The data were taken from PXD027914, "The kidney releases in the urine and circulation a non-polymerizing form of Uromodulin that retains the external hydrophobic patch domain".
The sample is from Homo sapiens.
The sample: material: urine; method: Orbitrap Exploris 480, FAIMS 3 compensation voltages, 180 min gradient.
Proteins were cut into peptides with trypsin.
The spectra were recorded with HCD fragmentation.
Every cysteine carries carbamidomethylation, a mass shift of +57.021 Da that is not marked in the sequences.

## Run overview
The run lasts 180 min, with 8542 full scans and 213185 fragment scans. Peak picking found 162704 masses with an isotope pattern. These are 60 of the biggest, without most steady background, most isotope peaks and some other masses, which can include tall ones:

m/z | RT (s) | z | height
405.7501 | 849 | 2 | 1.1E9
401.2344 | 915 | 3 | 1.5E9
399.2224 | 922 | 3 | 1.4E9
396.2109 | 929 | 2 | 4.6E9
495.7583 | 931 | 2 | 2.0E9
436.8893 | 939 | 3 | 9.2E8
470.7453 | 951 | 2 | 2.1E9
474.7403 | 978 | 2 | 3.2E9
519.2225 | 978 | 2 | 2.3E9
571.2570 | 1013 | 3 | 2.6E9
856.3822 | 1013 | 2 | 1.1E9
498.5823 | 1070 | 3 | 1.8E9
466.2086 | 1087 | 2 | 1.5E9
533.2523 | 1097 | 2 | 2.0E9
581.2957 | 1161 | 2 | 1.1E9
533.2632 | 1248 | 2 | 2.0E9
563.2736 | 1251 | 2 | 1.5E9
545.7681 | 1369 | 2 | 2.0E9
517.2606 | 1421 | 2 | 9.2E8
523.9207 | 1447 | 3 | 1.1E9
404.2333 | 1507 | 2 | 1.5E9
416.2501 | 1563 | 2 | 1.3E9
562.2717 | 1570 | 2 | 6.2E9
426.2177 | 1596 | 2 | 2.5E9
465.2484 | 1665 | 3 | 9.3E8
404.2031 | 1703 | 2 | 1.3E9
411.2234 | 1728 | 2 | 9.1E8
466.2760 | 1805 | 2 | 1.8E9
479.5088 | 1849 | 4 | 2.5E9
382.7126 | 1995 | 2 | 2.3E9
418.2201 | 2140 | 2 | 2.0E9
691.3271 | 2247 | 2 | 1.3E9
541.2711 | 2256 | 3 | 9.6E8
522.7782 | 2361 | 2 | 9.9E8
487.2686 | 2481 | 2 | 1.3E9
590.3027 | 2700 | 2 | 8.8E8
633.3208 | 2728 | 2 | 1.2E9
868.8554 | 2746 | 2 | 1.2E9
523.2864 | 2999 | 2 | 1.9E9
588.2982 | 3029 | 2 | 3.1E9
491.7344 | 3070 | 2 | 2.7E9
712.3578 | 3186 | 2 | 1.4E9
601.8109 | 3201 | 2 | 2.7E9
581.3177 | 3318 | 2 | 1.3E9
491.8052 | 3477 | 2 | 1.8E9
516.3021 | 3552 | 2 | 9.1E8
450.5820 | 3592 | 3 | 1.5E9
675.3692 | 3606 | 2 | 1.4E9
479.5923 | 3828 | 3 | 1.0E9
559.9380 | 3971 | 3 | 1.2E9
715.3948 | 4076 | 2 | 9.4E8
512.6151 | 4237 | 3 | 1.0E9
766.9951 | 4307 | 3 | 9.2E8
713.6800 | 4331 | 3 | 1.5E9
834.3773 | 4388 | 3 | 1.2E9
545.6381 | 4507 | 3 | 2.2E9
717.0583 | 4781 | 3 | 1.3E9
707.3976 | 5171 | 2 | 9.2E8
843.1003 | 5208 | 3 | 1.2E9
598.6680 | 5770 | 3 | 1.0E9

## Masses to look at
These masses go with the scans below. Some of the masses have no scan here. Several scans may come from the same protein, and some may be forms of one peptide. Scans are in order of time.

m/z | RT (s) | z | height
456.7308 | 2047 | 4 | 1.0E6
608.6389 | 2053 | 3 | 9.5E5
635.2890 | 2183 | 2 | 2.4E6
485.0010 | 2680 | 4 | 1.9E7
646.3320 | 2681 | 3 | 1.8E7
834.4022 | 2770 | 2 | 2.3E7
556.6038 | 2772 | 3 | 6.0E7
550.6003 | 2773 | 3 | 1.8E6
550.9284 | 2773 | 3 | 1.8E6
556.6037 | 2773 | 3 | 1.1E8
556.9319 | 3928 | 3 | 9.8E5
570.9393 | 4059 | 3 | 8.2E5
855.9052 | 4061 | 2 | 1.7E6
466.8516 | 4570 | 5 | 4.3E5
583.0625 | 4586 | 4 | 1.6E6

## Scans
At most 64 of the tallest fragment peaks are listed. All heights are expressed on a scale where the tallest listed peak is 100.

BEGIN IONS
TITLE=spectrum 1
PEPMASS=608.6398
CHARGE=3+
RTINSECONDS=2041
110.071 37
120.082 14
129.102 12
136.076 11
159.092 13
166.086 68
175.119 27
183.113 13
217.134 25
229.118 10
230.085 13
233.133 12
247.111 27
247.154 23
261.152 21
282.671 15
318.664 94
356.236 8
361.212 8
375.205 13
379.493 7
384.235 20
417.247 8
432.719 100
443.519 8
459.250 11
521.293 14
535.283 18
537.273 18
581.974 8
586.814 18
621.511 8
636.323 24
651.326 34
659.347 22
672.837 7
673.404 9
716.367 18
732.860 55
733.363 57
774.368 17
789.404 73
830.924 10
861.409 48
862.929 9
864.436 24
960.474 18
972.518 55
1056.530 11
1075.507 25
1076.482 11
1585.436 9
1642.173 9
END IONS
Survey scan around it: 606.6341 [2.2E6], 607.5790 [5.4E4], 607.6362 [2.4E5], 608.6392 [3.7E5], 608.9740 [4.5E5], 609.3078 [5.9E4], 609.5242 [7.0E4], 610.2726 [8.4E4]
Candidate: RNLHDLDVSDNQLER (confidence 99%)
From: Vasorin (VASN, Q6EMK4)
Interpreted peaks: y1 (175.119); y3 (417.247); y5 (659.347); y6 (774.368); y7 (861.409); y8 (960.474); y9 (1075.507); b3 (384.235); b4 (521.293); b4 2+ (261.152); b5 (636.323); b5 2+ (318.664); b6 2+ (375.205); b7 (864.436); b7 2+ (432.719); a3 (356.236); int. DL (229.118); immonium H (110.071)

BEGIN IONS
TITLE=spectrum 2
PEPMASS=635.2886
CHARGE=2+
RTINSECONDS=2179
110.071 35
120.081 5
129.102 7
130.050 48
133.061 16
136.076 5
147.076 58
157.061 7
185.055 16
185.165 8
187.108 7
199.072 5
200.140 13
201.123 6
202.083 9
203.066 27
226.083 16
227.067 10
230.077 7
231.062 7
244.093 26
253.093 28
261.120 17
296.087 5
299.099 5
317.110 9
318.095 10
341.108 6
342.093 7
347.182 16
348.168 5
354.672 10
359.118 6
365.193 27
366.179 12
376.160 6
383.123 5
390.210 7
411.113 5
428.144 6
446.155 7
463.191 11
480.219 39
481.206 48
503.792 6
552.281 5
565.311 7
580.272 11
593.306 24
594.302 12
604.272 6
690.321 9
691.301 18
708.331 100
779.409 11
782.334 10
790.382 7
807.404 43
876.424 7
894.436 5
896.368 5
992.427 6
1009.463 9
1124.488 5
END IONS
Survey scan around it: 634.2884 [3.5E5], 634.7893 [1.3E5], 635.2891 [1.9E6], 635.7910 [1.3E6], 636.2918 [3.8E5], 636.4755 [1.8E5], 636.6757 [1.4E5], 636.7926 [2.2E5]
Candidate: NLHDLDVSDNQ (confidence 99%)
From: Vasorin (VASN, Q6EMK4)
Interpreted peaks: y1 (147.076); y2 (261.120); b3 (365.193); b4 (480.219); b5 (593.306); b6 (708.331); b6 2+ (354.672); b7 (807.404); b8 (894.436); b9 (1009.463); y1-NH3 (130.050); y2-NH3 (244.093); y3-NH3 (359.118); y4-NH3 (446.155); b3-H2O (347.182); b3-NH3 (348.168); b4-NH3 (463.191); b6-H2O (690.321); b6-NH3 (691.301); b7-NH3 (790.382); b8-H2O (876.424); b9-NH3 (992.427); a2 (200.140); a5 (565.311); a7 (779.409); int. SD-H2O (185.055); int. VS (187.108); int. DN-CO (202.083); int. SD (203.066); int. DN (230.077); int. HD (253.093); int. SDN-H2O (299.099); int. SDN (317.110); int. LHD (366.179); int. HDLD (481.206); immonium H (110.071)

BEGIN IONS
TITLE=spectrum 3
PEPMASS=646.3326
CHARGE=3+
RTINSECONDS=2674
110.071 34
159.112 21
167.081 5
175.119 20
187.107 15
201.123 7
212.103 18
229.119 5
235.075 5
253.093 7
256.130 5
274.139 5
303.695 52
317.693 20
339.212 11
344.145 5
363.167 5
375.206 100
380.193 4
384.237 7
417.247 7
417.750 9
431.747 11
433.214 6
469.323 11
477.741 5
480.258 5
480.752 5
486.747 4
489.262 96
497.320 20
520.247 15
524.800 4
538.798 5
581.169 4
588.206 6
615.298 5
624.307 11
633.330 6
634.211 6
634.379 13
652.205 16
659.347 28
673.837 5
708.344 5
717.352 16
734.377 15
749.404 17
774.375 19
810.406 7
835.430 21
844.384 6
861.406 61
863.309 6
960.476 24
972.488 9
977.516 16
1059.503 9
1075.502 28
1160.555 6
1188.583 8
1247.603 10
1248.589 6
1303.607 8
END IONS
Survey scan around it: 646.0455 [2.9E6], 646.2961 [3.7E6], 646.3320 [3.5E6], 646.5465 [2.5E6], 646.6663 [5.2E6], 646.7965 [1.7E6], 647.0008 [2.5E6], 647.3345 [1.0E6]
Compared with scan 1, the neutral mass is about 113.08 Da heavier. The peaks in common include that scan's y1, y3, y5, y6, y7, y8 and y9. Moved by the same mass, divided by the ion's charge: scan 1's b3 to 497.320 (b4 here), b4 to 634.379 (b5 here), b4 2+ to 317.693 (b5 2+ here), b5 to 749.404 (b6 here), b5 2+ to 375.206 (b6 2+ here).
Candidate: LRNLHDLDVSDNQLER (confidence 99%)
From: Vasorin (VASN, Q6EMK4)
Interpreted peaks: y1 (175.119); y3 (417.247); y5 (659.347); y6 (774.375); y7 (861.406); y8 (960.476); y9 (1075.502); y10 (1188.583); y11 (1303.607); b3 (384.237); b4 (497.320); b5 (634.379); b5 2+ (317.693); b6 (749.404); b6 2+ (375.206); b7 2+ (431.747); b8 (977.516); b8 2+ (489.262); b9 2+ (538.798); y7-NH3 (844.384); b8-H2O 2+ (480.258); b8-NH3 2+ (480.752); a4 (469.323); int. VS-CO (159.112); int. VS (187.107); int. DL-CO (201.123); int. DL (229.119); int. HD (253.093); int. DLD (344.145); immonium H (110.071)
Probably co-isolated: M[+15.9949]SGECAPNVSVSVSTSHTTISGGGSR, charge 4, m/z 646.05; its peaks: b2 (235.075); y5 (433.214); y6 (520.247); b5 (581.169); y7 (633.330); b6 (652.205); y8 (734.377); y9 (835.430); y10 (972.488); y13 (1247.603)

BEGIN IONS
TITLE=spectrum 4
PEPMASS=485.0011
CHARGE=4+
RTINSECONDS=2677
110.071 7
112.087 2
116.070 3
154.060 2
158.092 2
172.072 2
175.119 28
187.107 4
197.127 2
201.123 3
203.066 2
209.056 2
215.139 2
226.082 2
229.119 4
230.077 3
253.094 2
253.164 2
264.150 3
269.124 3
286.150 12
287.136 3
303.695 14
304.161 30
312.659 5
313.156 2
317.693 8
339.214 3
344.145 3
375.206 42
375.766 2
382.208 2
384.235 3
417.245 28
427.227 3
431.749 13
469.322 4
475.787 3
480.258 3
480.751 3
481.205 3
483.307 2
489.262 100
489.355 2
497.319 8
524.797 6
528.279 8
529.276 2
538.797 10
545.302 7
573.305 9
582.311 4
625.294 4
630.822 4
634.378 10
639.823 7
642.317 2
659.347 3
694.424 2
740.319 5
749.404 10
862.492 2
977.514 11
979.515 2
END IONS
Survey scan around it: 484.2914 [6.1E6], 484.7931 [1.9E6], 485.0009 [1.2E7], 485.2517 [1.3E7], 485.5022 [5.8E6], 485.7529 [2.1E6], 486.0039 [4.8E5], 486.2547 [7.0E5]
The same neutral mass as scan 3, at another charge and at about the same time. The peaks in common include scan 3's b6 2+, b7 2+, b8, b8 2+, b9 2+, y1, y3 and y5.
Candidate: LRNLHDLDVSDNQLER (confidence 99%)
From: Vasorin (VASN, Q6EMK4)
Interpreted peaks: y1 (175.119); y2 (304.161); y3 (417.245); y4 (545.302); y5 (659.347); b3 (384.235); b4 (497.319); b5 (634.378); b5 2+ (317.693); b6 (749.404); b6 2+ (375.206); b7 (862.492); b7 2+ (431.749); b8 (977.514); b8 2+ (489.262); b9 2+ (538.797); b10 2+ (582.311); b11 2+ (639.823); y1-NH3 (158.092); y2-H2O (286.150); y2-NH3 (287.136); y4-NH3 (528.279); y4-H2O 2+ (264.150); y5-NH3 (642.317); b2-NH3 (253.164); b8-H2O 2+ (480.258); b10-H2O 2+ (573.305); b11-H2O 2+ (630.822); a4 (469.322); int. VS (187.107); int. DL-CO (201.123); int. SD (203.066); int. DL (229.119); int. DN (230.077); int. HD (253.094); int. DLD (344.145); int. HDLD (481.205); immonium H (110.071); immonium R-NH3 (112.087)

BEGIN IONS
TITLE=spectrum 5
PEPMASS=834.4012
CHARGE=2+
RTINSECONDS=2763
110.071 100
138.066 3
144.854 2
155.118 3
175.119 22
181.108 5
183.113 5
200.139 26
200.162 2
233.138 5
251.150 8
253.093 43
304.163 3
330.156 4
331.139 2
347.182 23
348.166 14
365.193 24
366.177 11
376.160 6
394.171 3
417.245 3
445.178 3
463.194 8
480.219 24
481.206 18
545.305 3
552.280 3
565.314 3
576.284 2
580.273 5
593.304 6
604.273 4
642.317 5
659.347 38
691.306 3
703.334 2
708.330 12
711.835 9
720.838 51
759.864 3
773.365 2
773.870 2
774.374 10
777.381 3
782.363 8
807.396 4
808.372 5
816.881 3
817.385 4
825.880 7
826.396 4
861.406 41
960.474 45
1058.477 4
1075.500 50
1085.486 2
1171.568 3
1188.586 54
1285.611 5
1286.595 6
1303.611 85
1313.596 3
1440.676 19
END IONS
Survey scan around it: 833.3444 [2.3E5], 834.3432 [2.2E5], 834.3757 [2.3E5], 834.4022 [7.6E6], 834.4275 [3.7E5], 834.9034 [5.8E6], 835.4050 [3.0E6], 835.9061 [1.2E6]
Compared with scan 1, the neutral mass is about 156.11 Da lighter. Shared peaks include that scan's y1, y3, y5, y6, y7, y8 and y9. Moved by the same mass: scan 1's b4 to 365.193 (b3 here), b5 to 480.219 (b4 here), b7 to 708.330 (b6 here).
Candidate: NLHDLDVSDNQLER (confidence 99%)
From: Vasorin (VASN, Q6EMK4)
Interpreted peaks: y1 (175.119); y2 (304.163); y3 (417.245); y4 (545.305); y5 (659.347); y6 (774.374); y7 (861.406); y8 (960.474); y9 (1075.500); y10 (1188.586); y11 (1303.611); y12 (1440.676); y12 2+ (720.838); y13 2+ (777.381); b3 (365.193); b4 (480.219); b5 (593.304); b6 (708.330); b7 (807.396); y5-NH3 (642.317); y9-NH3 (1058.477); y10-NH3 (1171.568); y11-H2O (1285.611); y11-NH3 (1286.595); y12-H2O 2+ (711.835); b3-H2O (347.182); b3-NH3 (348.166); b4-NH3 (463.194); b6-NH3 (691.306); a2 (200.139); int. LH (251.150); int. HD (253.093); int. LHD (366.177); int. HDLD (481.206); immonium H (110.071)

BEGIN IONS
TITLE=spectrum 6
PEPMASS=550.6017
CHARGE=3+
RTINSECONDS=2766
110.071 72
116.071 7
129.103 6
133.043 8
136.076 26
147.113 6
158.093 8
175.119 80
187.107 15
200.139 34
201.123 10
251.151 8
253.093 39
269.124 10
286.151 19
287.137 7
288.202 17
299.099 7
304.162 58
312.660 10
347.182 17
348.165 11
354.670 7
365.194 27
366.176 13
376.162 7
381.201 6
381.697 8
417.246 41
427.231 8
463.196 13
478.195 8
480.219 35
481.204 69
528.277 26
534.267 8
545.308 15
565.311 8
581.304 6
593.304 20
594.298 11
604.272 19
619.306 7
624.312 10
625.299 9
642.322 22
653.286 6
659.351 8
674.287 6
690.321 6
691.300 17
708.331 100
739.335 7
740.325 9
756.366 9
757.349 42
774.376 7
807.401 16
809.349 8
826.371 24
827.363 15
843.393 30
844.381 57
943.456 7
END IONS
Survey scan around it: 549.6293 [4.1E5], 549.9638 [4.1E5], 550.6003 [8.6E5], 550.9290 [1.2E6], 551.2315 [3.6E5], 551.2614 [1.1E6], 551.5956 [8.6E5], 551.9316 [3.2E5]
Compared with scan 5, the neutral mass is about 18.00 Da lighter. The peaks in common include scan 5's b6, b7, y1, y2, y3, y4, y5 and y6. Shifted by that mass: that scan's y7 to 843.393.
Candidate: NLHDLDVS[-18.0106]DNQLER (confidence 60%) / NLHDLDVSD[-18.0106]NQLER (confidence 30%)
From: Vasorin (VASN, Q6EMK4)
Interpreted peaks, assuming the first: y1 (175.119); y2 (304.162); y3 (417.246); y4 (545.308); y5 (659.351); y6 (774.376); y7 (843.393); b3 (365.194); b4 (480.219); b5 (593.304); b6 (708.331); b6 2+ (354.670); b7 (807.401); y1-NH3 (158.093); y2-H2O (286.151); y2-NH3 (287.137); y4-NH3 (528.277); y5-NH3 (642.322); y6-H2O (756.366); y6-NH3 (757.349); y7-NH3 (826.371); b3-H2O (347.182); b3-NH3 (348.165); b4-NH3 (463.196); b6-H2O (690.321); b6-NH3 (691.300); a2 (200.139); a5 (565.311); int. LH (251.151); int. HD (253.093); int. S[-18.0106]DN (299.099); int. LHD (366.176); int. HDLD (481.204); immonium H (110.071)

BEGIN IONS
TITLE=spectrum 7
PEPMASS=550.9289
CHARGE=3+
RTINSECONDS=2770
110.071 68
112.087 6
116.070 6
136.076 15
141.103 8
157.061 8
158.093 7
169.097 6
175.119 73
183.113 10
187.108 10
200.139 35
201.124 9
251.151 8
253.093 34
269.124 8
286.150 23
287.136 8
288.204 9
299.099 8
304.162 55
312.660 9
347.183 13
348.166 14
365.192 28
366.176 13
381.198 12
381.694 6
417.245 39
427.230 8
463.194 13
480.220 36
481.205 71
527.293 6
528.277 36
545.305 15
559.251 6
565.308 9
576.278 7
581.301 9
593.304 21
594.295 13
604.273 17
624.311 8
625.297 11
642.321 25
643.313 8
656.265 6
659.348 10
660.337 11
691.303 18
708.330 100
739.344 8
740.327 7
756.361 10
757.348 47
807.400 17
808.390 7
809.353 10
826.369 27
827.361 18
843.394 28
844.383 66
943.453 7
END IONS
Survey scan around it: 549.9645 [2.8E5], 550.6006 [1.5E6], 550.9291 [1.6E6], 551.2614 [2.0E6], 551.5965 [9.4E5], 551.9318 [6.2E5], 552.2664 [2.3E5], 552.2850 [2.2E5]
Candidate: unidentified

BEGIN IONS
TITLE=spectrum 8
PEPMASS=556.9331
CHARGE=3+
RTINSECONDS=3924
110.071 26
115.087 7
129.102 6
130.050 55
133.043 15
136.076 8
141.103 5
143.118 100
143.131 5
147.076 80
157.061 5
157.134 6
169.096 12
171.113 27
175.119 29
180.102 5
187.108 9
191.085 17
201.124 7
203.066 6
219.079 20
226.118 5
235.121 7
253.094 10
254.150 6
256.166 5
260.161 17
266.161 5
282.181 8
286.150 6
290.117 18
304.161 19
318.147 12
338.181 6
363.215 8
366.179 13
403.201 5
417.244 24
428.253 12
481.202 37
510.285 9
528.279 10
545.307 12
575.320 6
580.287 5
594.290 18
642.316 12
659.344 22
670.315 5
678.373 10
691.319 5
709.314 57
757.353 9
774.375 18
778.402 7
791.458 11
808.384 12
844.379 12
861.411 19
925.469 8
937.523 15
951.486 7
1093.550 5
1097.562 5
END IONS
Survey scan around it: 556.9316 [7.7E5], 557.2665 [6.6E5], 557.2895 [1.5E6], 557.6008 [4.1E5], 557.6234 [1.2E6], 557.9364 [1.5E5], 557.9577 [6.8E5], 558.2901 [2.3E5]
Compared with scan 5, this peptide measures about 0.99 Da heavier. Recurring here: scan 5's y1, y2, y3, y4, y5, y6 and y7. Shifted by that mass: scan 5's b3 to 366.179, b4 to 481.202, b5 to 594.290, b6 to 709.314, b7 to 808.384.
Candidate: N[+0.9840]LHDLDVSDNQLER (confidence 95%)
From: Vasorin (VASN, Q6EMK4)
Interpreted peaks: y1 (175.119); y2 (304.161); y3 (417.244); y4 (545.307); y5 (659.344); y6 (774.375); y7 (861.411); b3 (366.179); b4 (481.202); b5 (594.290); b6 (709.314); b7 (808.384); y2-H2O (286.150); y4-NH3 (528.279); y5-NH3 (642.316); y6-NH3 (757.353); y7-NH3 (844.379); a2 (201.124); a3 (338.181); immonium H (110.071)

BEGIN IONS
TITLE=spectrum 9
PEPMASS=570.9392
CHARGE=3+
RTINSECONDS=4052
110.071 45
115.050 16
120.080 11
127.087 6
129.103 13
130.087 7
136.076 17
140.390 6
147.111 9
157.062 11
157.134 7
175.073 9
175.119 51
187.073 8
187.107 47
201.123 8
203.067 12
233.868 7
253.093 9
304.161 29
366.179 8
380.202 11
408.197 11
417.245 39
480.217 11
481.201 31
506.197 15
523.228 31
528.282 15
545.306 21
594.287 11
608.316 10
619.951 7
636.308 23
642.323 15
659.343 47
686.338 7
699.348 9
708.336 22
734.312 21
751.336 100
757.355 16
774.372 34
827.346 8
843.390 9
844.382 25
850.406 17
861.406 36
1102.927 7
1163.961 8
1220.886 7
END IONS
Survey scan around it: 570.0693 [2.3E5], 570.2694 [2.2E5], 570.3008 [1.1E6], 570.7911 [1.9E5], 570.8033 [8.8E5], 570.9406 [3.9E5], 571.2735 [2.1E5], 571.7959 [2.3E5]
Relative to scan 5, this peptide measures about 43.01 Da heavier. Recurring here: scan 5's y1, y2, y3, y4, y5, y6 and y7. Shifted by that mass: scan 5's b3 to 408.197, b4 to 523.228, b5 to 636.308, b6 to 751.336, b7 to 850.406.
Candidate: [+43.0058]-NLHDLDVSDNQLER (confidence 80%)
From: Vasorin (VASN, Q6EMK4), if the peptide is right
Interpreted peaks: y1 (175.119); y2 (304.161); y3 (417.245); y4 (545.306); y5 (659.343); y6 (774.372); y7 (861.406); b3 (408.197); b4 (523.228); b5 (636.308); b6 (751.336); b7 (850.406); y4-NH3 (528.282); y5-NH3 (642.323); y6-NH3 (757.355); y7-H2O (843.390); y7-NH3 (844.382); b4-NH3 (506.197); b6-NH3 (734.312); a3 (380.202); a5 (608.316); int. SD-CO (175.073); int. VS (187.107); int. SD (203.067); int. HD (253.093); int. LHD (366.179); int. HDLD (481.201); immonium H (110.071)

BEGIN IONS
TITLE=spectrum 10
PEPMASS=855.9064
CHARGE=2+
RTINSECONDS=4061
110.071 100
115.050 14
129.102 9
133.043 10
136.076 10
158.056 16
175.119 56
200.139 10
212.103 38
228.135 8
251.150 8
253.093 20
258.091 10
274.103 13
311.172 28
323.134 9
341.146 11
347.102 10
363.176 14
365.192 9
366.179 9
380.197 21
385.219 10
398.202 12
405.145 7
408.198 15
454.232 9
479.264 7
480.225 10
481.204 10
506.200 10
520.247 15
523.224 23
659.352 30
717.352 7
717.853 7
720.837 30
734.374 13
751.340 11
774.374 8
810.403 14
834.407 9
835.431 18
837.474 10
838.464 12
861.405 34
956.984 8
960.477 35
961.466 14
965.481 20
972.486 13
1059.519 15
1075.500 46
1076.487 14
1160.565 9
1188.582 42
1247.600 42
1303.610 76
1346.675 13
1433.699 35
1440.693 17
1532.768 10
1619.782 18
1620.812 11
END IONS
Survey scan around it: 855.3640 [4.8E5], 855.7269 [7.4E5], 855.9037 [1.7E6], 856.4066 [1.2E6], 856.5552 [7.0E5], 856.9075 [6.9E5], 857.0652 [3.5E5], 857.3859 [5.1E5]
Compared with scan 5, this peptide measures about 43.01 Da heavier. Recurring here: scan 5's y5, y6, y7, y8, y9, y10, y11 and y12 2+. Shifted by that mass: scan 5's b3 to 408.198, b4 to 523.224, b6 to 751.340.
Candidate: [+43.0058]-NLHDLDVSDNQLER (confidence 90%)
From: Vasorin (VASN, Q6EMK4)
Interpreted peaks: y1 (175.119); y5 (659.352); y6 (774.374); y7 (861.405); y8 (960.477); y9 (1075.500); y10 (1188.582); y11 (1303.610); y12 2+ (720.837); b1 (158.056); b3 (408.198); b4 (523.224); b6 (751.340); b4-NH3 (506.200); int. LH (251.150); int. HD (253.093); int. LHD (366.179); int. LHDL (479.264); int. HDLD (481.204); immonium H (110.071)

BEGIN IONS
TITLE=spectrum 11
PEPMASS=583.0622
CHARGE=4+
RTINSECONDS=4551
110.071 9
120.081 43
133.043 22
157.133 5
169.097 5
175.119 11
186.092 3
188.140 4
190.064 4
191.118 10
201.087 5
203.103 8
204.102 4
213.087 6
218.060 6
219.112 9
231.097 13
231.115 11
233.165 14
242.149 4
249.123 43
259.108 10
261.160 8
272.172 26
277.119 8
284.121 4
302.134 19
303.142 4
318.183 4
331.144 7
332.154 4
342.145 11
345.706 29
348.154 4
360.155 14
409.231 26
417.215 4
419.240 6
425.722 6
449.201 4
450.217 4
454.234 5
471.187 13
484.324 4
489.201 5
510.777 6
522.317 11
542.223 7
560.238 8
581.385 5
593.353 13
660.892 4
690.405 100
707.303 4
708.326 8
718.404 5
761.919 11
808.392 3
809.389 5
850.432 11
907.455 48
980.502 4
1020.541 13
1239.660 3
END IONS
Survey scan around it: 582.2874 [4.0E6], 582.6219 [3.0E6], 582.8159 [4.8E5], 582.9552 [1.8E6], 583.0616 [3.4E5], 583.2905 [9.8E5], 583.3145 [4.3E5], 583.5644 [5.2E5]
Candidate: NLHDLDVSDNQLERVPPVIR (confidence 90%)
From: Vasorin (VASN, Q6EMK4)
Interpreted peaks: y1 (175.119); y4 (484.324); y11 2+ (660.892); y12 2+ (718.404); y13 2+ (761.919); b6 (708.326); immonium H (110.071)
Probably co-isolated: EFTEAFLGCPAIHPR, charge 3, m/z 582.29; its peaks: y2 (272.172); b2 (277.119); y3 (409.231); y4 (522.317); y5 (593.353); y6 (690.405); y7 (850.432); y8 (907.455); y9 (1020.541)

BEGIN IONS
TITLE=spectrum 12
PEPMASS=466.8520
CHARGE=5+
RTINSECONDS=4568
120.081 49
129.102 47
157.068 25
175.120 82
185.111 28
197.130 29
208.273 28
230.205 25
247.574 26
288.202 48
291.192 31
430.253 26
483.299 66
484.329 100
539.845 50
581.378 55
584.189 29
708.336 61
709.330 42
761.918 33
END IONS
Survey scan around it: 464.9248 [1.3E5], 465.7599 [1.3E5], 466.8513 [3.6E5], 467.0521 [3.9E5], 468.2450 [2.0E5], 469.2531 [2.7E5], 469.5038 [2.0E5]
Candidate: NLHDLDVSDNQLERVPPVIR as its M+1 isotope (confidence 90%)
From: Vasorin (VASN, Q6EMK4)
Interpreted peaks: y1 (175.120); y2 (288.202); y4 (484.329); y5 (581.378); y5 2+ (291.192); y8 2+ (483.299); y9 2+ (539.845); y13 2+ (761.918); b6 (708.336); int. VP (197.130)

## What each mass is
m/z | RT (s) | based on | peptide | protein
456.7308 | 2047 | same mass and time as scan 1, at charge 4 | RNLHDLDVSDNQLER | VASN
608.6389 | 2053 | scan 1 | RNLHDLDVSDNQLER | VASN
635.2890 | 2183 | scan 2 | NLHDLDVSDNQ | VASN
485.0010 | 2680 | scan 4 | LRNLHDLDVSDNQLER | VASN
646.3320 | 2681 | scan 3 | LRNLHDLDVSDNQLER | VASN
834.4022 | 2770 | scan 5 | NLHDLDVSDNQLER | VASN
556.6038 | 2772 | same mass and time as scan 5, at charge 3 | NLHDLDVSDNQLER | VASN
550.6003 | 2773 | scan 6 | NLHDLDVS[-18.0106]DNQLER (site uncertain) | VASN
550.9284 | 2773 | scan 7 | unassigned | -
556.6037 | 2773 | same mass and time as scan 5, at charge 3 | NLHDLDVSDNQLER | VASN
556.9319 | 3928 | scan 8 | N[+0.9840]LHDLDVSDNQLER | VASN
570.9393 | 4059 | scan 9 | [+43.0058]-NLHDLDVSDNQLER (uncertain) | VASN, if the peptide is right
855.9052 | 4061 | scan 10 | [+43.0058]-NLHDLDVSDNQLER | VASN
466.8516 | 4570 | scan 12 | NLHDLDVSDNQLERVPPVIR as its M+1 isotope | VASN
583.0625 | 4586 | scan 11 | NLHDLDVSDNQLERVPPVIR | VASN

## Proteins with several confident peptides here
- Scans 1, 2, 3, 4, 5, 6, 8, 10, 11 and 12: 5 peptides of Vasorin (VASN, Q6EMK4). These scans cover residues 215-236 of its 673 residues. Scan 9 may belong here too.